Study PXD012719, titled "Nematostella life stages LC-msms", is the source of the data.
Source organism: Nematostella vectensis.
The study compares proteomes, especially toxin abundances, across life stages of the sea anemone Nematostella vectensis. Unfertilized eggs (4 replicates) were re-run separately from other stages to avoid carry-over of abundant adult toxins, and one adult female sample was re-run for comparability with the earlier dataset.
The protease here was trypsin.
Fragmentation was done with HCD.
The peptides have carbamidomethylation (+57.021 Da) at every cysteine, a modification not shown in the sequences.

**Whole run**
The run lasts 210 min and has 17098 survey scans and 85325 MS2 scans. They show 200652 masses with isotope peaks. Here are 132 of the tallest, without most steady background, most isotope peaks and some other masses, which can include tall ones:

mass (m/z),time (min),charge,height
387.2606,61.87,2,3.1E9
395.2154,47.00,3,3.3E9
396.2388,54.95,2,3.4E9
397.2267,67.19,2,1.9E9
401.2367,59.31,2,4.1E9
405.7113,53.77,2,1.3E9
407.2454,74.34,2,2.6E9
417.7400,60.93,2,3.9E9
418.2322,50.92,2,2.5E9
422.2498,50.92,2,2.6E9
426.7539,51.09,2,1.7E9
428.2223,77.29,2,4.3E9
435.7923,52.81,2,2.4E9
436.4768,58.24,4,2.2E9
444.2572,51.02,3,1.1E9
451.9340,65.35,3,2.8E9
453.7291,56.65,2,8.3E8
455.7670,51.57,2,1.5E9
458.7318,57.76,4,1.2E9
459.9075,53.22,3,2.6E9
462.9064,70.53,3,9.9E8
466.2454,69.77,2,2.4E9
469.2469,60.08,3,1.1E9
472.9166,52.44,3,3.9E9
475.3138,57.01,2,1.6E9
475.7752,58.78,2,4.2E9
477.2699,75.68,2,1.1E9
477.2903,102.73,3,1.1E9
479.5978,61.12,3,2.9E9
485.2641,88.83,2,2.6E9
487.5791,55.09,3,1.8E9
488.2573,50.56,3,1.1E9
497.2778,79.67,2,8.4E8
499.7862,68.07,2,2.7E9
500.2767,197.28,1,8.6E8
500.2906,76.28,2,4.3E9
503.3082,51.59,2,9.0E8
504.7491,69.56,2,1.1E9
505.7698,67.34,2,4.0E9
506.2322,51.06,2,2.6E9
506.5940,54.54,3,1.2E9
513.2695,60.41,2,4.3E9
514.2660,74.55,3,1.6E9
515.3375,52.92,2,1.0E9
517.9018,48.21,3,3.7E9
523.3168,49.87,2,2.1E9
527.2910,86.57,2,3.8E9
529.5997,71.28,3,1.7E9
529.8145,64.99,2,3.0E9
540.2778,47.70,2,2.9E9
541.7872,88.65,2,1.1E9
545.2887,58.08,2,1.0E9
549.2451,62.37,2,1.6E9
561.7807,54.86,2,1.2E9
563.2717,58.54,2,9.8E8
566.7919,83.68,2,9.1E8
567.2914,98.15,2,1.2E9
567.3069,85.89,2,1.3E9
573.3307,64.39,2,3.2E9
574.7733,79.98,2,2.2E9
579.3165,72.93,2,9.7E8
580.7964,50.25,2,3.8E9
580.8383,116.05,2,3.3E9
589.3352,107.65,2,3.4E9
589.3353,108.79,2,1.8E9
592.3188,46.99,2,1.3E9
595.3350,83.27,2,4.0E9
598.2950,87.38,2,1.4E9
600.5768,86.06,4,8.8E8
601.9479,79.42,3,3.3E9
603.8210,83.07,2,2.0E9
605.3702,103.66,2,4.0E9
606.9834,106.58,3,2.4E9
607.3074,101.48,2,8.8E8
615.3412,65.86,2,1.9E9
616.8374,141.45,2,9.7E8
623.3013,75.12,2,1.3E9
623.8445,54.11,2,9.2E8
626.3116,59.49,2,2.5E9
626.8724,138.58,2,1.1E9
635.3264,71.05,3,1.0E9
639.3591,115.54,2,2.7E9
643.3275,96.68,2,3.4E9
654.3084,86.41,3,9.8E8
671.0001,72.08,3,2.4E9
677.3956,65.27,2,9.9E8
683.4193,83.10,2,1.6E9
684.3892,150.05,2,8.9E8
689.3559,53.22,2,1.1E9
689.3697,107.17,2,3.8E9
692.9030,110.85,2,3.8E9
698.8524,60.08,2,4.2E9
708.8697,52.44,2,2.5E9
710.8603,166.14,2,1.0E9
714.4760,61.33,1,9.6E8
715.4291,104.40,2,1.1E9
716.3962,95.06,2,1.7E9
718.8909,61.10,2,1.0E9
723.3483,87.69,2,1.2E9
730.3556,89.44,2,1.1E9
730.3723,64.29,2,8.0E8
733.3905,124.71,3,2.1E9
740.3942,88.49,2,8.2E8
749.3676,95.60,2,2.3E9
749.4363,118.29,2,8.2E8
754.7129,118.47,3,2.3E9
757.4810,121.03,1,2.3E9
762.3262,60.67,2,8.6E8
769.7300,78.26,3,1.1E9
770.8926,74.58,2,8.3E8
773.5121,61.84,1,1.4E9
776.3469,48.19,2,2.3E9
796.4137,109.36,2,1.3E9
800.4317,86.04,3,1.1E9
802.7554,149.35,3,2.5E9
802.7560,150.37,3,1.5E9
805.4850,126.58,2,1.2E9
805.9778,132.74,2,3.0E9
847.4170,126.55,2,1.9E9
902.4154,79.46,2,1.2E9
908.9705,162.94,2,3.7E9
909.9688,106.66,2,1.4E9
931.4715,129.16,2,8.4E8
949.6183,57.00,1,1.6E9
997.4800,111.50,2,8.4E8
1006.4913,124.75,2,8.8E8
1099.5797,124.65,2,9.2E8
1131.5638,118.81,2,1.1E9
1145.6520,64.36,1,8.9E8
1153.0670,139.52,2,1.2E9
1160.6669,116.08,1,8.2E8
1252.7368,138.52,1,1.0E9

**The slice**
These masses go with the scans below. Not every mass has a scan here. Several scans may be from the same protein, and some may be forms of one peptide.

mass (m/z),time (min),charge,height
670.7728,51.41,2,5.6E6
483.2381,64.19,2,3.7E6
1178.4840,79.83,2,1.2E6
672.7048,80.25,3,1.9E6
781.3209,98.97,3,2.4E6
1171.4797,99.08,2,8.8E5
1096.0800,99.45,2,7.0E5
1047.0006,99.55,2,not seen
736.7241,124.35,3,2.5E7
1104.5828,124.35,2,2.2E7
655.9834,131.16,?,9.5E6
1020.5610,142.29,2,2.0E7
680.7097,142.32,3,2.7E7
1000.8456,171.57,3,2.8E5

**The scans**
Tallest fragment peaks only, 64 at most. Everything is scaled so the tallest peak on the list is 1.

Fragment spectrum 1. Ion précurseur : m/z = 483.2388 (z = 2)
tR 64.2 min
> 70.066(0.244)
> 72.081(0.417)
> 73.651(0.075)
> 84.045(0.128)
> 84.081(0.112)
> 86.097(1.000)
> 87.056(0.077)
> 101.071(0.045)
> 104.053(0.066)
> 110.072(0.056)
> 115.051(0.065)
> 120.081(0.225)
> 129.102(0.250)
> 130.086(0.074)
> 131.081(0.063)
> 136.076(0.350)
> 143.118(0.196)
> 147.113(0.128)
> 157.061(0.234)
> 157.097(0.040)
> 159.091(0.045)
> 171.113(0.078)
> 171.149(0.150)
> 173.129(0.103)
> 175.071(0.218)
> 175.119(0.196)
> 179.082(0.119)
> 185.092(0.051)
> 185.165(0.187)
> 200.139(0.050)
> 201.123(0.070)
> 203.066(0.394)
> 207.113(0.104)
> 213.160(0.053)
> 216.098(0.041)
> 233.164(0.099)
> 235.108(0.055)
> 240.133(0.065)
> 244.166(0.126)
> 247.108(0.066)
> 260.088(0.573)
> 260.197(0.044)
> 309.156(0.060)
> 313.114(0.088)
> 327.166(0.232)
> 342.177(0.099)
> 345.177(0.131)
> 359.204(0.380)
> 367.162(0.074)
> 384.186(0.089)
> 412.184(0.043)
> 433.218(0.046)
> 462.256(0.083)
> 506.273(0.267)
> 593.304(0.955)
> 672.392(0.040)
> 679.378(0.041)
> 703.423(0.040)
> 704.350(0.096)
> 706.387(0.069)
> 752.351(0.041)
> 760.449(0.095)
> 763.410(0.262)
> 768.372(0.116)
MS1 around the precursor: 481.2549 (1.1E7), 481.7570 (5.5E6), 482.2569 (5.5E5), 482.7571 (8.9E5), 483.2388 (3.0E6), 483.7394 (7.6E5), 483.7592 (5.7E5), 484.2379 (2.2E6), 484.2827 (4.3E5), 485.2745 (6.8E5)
Best hit: GSDLFGQNK
Assignment confidence: 90%
Annotated peaks: {"84.045": "imm Q-NH3", "84.081": "imm K-NH3", "86.097": "imm L/I", "87.056": "imm N", "101.071": "imm Q", "120.081": "imm F", "129.102": "y1-H2O", "130.086": "y1-NH3", "147.113": "y1", "260.088": "b3", "593.304": "y5", "706.387": "y6"}

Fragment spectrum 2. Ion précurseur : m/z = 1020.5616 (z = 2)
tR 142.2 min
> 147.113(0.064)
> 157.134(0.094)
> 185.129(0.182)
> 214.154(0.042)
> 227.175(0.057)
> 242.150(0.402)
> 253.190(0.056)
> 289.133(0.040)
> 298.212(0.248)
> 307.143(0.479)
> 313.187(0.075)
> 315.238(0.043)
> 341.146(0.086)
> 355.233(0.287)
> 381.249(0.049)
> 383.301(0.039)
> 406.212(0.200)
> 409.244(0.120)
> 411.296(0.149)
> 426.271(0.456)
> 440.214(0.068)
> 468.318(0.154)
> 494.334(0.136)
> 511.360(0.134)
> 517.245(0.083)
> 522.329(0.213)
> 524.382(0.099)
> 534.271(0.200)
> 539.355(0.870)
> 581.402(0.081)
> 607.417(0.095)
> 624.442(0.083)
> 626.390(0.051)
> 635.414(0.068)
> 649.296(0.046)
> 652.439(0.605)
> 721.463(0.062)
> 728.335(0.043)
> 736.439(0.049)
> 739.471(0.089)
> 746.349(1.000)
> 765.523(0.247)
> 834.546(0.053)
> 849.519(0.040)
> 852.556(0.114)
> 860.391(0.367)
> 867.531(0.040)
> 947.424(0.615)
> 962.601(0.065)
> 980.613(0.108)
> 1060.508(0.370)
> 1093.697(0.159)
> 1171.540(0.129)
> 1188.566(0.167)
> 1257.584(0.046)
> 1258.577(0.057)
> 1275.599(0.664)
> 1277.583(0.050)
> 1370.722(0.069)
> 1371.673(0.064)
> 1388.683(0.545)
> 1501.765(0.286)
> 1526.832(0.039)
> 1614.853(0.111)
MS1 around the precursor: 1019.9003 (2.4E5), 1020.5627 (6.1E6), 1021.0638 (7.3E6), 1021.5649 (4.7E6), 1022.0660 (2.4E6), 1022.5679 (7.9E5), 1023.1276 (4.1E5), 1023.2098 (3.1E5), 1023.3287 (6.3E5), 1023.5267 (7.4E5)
Best hit: AIIQLILSQLSNPDQVCK
Assignment confidence: 99%
Annotated peaks: {"147.113": "y1", "157.134": "a2", "185.129": "b2", "214.154": "int IQ-CO", "227.175": "int II", "242.150": "int IQ", "289.133": "y2-H2O", "298.212": "b3", "307.143": "y2", "341.146": "int PDQ", "355.233": "int IIQ", "406.212": "y3", "409.244": "b4-NH3", "426.271": "b4", "440.214": "int PDQV", "468.318": "int IIQL", "511.360": "a5", "517.245": "y4-NH3", "522.329": "b5-NH3", "534.271": "y4", "539.355": "b5", "624.442": "a6", "635.414": "b6-NH3", "649.296": "y5", "652.439": "b6", "728.335": "y6-H2O", "746.349": "y6", "765.523": "b7", "834.546": "b8-H2O", "852.556": "b8", "860.391": "y7", "947.424": "y8", "962.601": "b9-H2O", "980.613": "b9", "1060.508": "y9", "1093.697": "b10", "1171.540": "y10-NH3", "1188.566": "y10", "1257.584": "y11-H2O", "1258.577": "y11-NH3", "1275.599": "y11", "1388.683": "y12", "1501.765": "y13", "1614.853": "y14"}

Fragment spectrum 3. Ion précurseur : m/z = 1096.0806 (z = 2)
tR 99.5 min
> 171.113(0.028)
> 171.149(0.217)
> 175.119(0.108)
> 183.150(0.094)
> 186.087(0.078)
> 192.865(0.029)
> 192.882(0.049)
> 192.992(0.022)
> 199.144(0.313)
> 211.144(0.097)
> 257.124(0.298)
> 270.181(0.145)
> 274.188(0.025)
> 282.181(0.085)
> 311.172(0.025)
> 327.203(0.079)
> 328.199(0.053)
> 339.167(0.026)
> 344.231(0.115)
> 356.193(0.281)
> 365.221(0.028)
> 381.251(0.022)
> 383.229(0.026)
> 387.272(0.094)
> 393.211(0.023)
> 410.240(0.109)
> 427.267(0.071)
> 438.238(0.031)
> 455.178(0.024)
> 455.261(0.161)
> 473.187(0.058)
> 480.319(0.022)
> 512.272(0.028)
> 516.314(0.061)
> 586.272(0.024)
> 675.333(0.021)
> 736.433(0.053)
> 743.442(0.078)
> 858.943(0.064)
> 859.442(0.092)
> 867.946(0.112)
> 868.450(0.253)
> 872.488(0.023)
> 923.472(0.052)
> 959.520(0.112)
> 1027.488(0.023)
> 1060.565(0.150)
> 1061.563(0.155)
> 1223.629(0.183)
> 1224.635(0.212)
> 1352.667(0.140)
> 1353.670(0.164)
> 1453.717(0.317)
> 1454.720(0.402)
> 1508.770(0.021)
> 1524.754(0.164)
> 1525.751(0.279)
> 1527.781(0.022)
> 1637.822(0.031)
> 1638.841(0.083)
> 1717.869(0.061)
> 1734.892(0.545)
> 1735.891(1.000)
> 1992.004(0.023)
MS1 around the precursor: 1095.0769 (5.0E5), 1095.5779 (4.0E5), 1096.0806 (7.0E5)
Best hit: not identified

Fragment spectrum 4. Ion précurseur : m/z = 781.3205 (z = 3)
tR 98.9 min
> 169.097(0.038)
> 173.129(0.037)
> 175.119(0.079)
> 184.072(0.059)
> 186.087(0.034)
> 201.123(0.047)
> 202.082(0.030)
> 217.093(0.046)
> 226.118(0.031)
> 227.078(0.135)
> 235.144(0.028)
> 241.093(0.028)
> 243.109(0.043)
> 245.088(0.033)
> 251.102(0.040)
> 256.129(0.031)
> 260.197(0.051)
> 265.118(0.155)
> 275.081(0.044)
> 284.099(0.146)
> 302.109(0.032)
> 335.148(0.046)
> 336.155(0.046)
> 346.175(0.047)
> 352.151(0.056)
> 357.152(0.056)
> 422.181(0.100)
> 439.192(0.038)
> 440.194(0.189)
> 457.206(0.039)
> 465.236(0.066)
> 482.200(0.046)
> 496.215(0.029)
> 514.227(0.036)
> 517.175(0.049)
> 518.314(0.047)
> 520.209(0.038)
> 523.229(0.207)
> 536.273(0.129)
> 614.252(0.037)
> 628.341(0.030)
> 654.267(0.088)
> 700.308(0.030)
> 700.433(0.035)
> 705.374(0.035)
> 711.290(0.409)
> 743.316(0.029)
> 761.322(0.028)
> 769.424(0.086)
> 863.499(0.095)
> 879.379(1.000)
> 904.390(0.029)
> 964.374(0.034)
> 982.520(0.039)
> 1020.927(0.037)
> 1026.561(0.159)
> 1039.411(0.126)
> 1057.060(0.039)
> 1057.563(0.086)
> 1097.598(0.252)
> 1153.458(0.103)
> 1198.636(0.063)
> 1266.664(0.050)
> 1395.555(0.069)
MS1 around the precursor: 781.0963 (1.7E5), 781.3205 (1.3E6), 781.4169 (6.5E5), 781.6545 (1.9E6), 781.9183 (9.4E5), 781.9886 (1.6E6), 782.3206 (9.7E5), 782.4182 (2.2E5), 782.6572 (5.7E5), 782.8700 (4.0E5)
Best hit: (carb)-GGSGPTGGFWGGQNCPAGMTSCR
Assignment confidence: 80%
Annotated peaks: {"169.097": "int PA", "175.119": "y1", "184.072": "int GSG-H2O", "186.087": "int GQ", "202.082": "int GSG", "217.093": "a3", "226.118": "int PAG", "227.078": "b3-H2O", "243.109": "int QN", "245.088": "b3", "256.129": "int GPT", "275.081": "int NC", "284.099": "b4-H2O", "302.109": "b4", "335.148": "y2", "357.152": "int GGQN", "422.181": "y3", "440.194": "y8^2", "482.200": "b6-H2O", "520.209": "y9^2", "523.229": "y4", "614.252": "b8", "654.267": "y5", "711.290": "y6", "743.316": "b9-H2O", "761.322": "b9", "879.379": "y8", "1020.927": "y19^2", "1039.411": "y9", "1153.458": "y10", "1395.555": "y13"}

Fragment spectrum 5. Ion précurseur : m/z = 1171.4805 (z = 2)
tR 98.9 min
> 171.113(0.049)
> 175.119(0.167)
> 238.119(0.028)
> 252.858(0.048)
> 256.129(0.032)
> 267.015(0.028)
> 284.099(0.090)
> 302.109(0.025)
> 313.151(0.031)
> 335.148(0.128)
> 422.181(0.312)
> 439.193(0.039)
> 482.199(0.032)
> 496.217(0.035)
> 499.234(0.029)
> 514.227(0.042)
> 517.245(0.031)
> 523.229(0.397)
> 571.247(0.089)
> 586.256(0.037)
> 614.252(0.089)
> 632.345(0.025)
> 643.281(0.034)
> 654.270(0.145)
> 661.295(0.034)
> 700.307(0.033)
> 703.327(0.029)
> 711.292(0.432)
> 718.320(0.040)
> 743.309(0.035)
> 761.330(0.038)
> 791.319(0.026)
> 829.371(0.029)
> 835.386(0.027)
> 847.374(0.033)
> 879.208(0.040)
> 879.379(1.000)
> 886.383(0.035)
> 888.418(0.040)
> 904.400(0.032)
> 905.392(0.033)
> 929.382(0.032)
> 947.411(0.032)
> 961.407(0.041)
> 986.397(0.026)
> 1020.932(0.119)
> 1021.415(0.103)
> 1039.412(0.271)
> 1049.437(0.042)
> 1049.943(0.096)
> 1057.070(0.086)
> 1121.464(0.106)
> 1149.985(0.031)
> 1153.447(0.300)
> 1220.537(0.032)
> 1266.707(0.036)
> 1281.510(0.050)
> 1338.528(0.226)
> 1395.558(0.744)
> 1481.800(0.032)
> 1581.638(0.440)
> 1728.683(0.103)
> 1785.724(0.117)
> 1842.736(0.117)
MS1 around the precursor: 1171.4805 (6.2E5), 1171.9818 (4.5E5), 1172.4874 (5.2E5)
Best hit: (carb)-GGSGPTGGFWGGQNCPAGMTSCR
Assignment confidence: 60%
Annotated peaks: {"175.119": "y1", "238.119": "int GPT-H2O", "256.129": "int GPT", "284.099": "b4-H2O", "302.109": "b4", "313.151": "int GPTG", "335.148": "y2", "422.181": "y3", "482.199": "b6-H2O", "523.229": "y4", "586.256": "a8", "614.252": "b8", "654.270": "y5", "711.292": "y6", "743.309": "b9-H2O", "761.330": "b9", "791.319": "y14^2", "879.379": "y8", "929.382": "b10-H2O", "947.411": "b10", "1020.932": "y19^2", "1039.412": "y9", "1049.437": "y20^2", "1049.943": "y20^2+i", "1121.464": "y22^2", "1153.447": "y10", "1281.510": "y11", "1338.528": "y12", "1395.558": "y13", "1581.638": "y14", "1728.683": "y15", "1785.724": "y16", "1842.736": "y17"}

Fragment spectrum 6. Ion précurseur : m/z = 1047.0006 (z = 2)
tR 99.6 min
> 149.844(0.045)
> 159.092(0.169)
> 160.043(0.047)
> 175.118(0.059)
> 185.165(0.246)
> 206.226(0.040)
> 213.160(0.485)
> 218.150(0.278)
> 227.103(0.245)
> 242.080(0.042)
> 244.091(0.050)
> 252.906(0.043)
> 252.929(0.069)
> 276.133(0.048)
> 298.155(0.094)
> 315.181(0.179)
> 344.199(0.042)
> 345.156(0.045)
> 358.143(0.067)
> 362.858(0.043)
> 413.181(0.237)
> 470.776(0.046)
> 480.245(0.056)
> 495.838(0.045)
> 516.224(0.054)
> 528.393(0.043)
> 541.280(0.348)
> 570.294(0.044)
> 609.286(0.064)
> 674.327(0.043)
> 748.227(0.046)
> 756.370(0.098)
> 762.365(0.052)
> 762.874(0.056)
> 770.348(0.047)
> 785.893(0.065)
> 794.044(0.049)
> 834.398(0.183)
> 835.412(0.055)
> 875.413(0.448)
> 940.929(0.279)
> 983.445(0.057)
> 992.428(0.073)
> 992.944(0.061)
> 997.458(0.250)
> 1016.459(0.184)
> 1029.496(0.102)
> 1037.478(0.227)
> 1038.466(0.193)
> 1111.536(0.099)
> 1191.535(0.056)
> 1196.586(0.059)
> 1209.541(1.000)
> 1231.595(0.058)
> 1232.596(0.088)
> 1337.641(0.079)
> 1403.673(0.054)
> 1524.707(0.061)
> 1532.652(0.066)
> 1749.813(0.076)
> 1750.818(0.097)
Best hit: IVMPEWKPDYGPAEFDAK
Assignment confidence: 90%
Annotated peaks: {"159.092": "imm W", "185.165": "a2", "213.160": "b2", "218.150": "y2", "227.103": "int PE", "315.181": "int WK", "344.199": "b3", "358.143": "int MPE", "413.181": "int PEW", "480.245": "y4", "541.280": "int PEWK", "570.294": "b5", "609.286": "y5", "756.370": "b6", "762.365": "y13^2", "834.398": "y8", "875.413": "y15^2", "940.929": "y16^2", "997.458": "y9", "1191.535": "y11-H2O", "1209.541": "y11", "1337.641": "y12", "1749.813": "y15", "1750.818": "y15+i"}

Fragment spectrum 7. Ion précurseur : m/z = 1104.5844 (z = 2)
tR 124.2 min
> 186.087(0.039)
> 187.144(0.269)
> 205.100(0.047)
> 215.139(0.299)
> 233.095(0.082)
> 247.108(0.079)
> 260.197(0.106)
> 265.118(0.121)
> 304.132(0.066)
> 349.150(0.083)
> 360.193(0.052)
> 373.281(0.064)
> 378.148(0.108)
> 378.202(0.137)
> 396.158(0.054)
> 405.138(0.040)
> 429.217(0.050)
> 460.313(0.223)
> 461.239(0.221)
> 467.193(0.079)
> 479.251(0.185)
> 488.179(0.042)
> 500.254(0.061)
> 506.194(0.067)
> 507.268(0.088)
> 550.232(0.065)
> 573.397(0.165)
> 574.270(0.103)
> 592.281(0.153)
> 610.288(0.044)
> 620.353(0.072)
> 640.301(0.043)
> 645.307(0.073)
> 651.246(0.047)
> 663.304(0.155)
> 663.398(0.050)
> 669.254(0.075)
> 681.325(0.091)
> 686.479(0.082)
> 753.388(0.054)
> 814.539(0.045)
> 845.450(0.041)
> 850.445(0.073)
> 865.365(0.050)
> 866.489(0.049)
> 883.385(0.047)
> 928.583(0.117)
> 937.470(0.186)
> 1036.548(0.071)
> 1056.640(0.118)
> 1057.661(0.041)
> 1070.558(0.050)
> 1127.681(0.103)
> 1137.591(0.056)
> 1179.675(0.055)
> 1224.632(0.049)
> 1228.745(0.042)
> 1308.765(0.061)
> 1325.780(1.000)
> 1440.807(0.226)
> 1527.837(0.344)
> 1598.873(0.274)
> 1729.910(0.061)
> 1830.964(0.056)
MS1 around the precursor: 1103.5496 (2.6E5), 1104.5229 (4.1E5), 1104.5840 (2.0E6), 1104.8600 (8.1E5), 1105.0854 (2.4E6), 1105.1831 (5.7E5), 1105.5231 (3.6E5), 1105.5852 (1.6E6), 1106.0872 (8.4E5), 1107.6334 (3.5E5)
Best hit: TIYTMASDPTAQNQILSLIK
Assignment confidence: 99%
Annotated peaks: {"187.144": "a2", "205.100": "int TM-CO", "215.139": "b2", "233.095": "int TM", "247.108": "int YT-H2O", "260.197": "y2", "265.118": "int YT", "304.132": "int TMA", "360.193": "b3-H2O", "373.281": "y3", "378.148": "int YTM-H2O", "378.202": "b3", "396.158": "int YTM", "460.313": "y4", "461.239": "b4-H2O", "467.193": "int YTMA", "479.251": "b4", "573.397": "y5", "592.281": "b5-H2O", "610.288": "b5", "640.301": "int PTAQNQ", "663.398": "y12^2", "681.325": "b6", "686.479": "y6", "814.539": "y7", "883.385": "b8", "928.583": "y8", "1056.640": "y9", "1127.681": "y10", "1325.780": "y12", "1440.807": "y13", "1527.837": "y14", "1598.873": "y15", "1729.910": "y16", "1830.964": "y17"}

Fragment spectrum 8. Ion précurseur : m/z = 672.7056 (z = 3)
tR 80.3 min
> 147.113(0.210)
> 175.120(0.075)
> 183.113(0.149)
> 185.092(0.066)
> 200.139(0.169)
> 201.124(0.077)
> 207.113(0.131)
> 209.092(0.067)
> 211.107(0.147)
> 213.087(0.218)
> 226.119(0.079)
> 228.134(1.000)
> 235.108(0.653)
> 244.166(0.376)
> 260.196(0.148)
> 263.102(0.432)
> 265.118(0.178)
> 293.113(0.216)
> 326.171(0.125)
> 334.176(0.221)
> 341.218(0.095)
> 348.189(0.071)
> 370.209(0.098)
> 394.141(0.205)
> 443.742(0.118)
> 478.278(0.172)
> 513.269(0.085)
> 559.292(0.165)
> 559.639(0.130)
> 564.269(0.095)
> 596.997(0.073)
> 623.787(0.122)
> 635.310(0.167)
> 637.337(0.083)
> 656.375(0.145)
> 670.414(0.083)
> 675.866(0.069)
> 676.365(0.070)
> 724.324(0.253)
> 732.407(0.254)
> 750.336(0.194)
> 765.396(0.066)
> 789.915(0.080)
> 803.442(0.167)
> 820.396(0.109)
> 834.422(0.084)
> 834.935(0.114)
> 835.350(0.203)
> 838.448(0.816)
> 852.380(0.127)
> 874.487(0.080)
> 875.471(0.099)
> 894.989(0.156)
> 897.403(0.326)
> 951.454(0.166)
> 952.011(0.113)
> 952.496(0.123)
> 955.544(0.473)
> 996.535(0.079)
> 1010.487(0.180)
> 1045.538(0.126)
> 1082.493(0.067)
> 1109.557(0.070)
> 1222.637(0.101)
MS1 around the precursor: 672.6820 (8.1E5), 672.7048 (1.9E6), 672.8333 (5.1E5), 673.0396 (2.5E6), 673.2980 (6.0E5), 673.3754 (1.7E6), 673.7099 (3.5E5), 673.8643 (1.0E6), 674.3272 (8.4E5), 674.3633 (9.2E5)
Best hit: INLPDIKDEQYKAEVLK
Assignment confidence: 99%
Annotated peaks: {"147.113": "y1", "200.139": "a2", "211.107": "b2-NH3", "228.134": "b2", "260.196": "y2", "326.171": "int LPD", "341.218": "b3", "596.997": "y15^3", "670.414": "y6-NH3", "675.866": "y11^2", "676.365": "y11^2+i", "732.407": "y12^2", "789.915": "y13^2", "838.448": "y14^2", "894.989": "y15^2", "952.011": "y16^2", "1222.637": "y10"}

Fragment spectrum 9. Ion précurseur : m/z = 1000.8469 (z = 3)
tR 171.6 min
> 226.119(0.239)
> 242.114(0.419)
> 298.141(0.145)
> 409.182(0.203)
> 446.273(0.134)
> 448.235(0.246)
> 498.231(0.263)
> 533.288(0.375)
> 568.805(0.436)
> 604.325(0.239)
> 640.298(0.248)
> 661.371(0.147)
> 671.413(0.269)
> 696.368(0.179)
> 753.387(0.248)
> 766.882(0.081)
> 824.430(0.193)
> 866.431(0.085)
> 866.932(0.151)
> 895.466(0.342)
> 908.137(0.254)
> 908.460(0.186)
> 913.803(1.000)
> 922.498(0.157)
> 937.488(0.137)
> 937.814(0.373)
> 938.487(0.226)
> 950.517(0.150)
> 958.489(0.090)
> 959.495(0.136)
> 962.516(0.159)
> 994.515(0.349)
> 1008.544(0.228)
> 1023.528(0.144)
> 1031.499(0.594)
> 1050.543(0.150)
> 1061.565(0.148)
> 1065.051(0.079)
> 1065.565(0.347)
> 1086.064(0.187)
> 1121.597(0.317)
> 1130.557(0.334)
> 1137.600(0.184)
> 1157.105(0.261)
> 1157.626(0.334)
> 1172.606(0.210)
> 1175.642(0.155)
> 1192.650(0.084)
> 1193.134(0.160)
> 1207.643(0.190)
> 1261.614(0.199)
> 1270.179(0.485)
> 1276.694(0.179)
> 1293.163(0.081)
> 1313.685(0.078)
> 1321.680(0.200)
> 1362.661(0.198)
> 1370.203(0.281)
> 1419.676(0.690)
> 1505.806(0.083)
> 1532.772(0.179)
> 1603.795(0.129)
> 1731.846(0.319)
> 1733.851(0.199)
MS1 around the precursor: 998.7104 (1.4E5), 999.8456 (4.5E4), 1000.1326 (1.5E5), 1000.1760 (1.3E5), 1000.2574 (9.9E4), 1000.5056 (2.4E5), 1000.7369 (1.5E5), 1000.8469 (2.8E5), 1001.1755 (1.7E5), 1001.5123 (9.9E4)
Best hit: TSAPGGGSAAAAIAAIGAALGTMVGFMSYGNKK via the M+2 peak
Assignment confidence: 99%
Annotated peaks: {"226.119": "int APG", "242.114": "b3-H2O", "446.273": "y4", "696.368": "y6", "766.882": "y14^2", "866.431": "y17^2", "866.932": "y17^2+i", "913.803": "y30^3", "937.488": "y31^3", "958.489": "y19^2", "994.515": "precursor-NH3^3", "1031.499": "y9", "1050.543": "y21^2", "1086.064": "y22^2", "1121.597": "y23^2", "1130.557": "y10", "1157.105": "y24^2", "1192.650": "y25^2", "1261.614": "y11", "1293.163": "y28^2", "1321.680": "y29^2", "1362.661": "y12", "1370.203": "y30^2", "1419.676": "y13", "1532.772": "y14", "1603.795": "y15", "1731.846": "y17"}

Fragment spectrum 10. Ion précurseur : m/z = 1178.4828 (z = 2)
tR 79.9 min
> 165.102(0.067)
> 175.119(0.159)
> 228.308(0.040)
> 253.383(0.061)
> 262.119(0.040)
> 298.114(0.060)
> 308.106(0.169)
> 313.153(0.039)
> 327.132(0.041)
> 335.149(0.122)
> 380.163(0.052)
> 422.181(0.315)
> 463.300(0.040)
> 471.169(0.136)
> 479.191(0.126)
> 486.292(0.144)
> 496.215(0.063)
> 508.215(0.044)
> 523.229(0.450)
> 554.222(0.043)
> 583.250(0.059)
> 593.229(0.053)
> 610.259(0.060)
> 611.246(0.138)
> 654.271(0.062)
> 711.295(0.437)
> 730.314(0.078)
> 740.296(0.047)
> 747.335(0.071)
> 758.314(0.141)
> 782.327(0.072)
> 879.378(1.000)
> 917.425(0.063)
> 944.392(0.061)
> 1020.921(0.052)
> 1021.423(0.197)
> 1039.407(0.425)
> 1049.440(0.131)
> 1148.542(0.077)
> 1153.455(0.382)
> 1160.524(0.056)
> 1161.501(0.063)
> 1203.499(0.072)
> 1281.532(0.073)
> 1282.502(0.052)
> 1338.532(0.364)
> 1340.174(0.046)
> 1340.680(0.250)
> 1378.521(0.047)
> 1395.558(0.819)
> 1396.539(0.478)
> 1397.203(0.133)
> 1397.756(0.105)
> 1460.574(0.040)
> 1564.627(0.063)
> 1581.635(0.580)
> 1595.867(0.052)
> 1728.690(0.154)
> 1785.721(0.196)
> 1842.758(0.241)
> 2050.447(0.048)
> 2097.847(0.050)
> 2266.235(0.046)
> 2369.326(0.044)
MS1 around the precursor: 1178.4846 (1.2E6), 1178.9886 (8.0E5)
Best hit: unknown

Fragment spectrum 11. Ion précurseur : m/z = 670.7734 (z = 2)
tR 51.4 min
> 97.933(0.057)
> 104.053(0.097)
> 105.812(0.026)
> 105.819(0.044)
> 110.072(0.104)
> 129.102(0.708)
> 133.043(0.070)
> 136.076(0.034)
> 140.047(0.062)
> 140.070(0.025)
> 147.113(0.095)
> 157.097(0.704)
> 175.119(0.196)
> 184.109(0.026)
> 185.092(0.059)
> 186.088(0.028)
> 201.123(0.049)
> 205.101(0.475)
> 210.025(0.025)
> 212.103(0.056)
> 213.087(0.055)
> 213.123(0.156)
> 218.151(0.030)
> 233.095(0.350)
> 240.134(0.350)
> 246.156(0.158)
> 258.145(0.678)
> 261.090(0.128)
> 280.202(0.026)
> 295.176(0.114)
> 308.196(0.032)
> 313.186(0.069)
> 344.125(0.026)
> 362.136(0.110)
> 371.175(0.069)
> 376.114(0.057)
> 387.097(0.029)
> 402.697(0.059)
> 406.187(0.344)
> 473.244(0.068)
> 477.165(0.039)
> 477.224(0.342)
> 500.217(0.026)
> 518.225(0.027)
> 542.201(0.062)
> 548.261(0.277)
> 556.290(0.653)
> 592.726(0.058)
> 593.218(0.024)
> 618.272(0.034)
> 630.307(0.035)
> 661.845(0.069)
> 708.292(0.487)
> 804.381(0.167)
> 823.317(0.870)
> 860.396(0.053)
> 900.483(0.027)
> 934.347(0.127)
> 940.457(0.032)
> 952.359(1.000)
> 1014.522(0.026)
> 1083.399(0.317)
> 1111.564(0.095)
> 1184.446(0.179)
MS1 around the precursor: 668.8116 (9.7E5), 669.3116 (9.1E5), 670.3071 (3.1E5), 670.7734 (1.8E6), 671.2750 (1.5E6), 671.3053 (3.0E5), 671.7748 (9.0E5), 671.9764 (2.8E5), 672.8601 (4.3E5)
Best hit: GVTMEDCAACAR
Assignment confidence: 99%
Annotated peaks: {"104.053": "imm M", "129.102": "a2", "133.043": "imm C(cam)", "157.097": "b2", "175.119": "y1", "201.123": "int VT", "205.101": "int TM-CO", "233.095": "int TM", "240.134": "b3-H2O", "246.156": "y2", "258.145": "b3", "261.090": "int ME", "344.125": "int TME-H2O", "362.136": "int TME", "371.175": "b4-H2O", "376.114": "int MED", "406.187": "y3", "477.165": "int TMED", "477.224": "y4", "500.217": "b5-H2O", "518.225": "b5", "542.201": "y9^2", "548.261": "y5", "592.726": "y10^2", "708.292": "y6", "823.317": "y7", "934.347": "y8-H2O", "952.359": "y8", "1083.399": "y9", "1184.446": "y10"}

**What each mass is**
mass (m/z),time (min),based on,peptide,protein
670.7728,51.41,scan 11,GVTMEDCAACAR,Formimidoyltransferase-cyclodeaminase (A7RRV9)
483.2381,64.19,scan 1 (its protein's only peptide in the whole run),GSDLFGQNK,Vacuolar protein sorting-associated protein 45 (A7S9U5) (rests on one peptide)
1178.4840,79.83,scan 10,unlabelled,-
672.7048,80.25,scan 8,INLPDIKDEQYKAEVLK,Formimidoyltransferase-cyclodeaminase (A7RRV9)
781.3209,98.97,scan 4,(carb)-GGSGPTGGFWGGQNCPAGMTSCR (uncertain),"N.vectensis toxin 7 (P0DQR3), if the peptide is right"
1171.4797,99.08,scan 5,(carb)-GGSGPTGGFWGGQNCPAGMTSCR (uncertain),"N.vectensis toxin 7 (P0DQR3), if the peptide is right"
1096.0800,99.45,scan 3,unlabelled,-
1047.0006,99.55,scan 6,IVMPEWKPDYGPAEFDAK,Formimidoyltransferase-cyclodeaminase (A7RRV9)
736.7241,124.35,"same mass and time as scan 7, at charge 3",TIYTMASDPTAQNQILSLIK,Prosaposin (A7SXX5)
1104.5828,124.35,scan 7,TIYTMASDPTAQNQILSLIK,Prosaposin (A7SXX5)
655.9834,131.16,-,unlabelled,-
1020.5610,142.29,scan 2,AIIQLILSQLSNPDQVCK,Prosaposin (A7SXX5)
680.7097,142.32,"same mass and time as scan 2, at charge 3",AIIQLILSQLSNPDQVCK,Prosaposin (A7SXX5)
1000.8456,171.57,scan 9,TSAPGGGSAAAAIAAIGAALGTMVGFMSYGNKK via the M+2 peak,Formimidoyltransferase-cyclodeaminase (A7RRV9)

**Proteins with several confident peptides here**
- Scans 2 and 7: 2 peptides of Prosaposin (NEMVEDRAFT_v1g248018, A7SXX5). These scans cover residues 34-53 and 76-93 of its 468 residues.
- Scans 6, 8, 9 and 11: 4 peptides of Formimidoyltransferase-cyclodeaminase (NEMVEDRAFT_v1g162049, A7RRV9). These scans cover residues 130-141, 185-202, 382-414 and 531-547 of its 573 residues.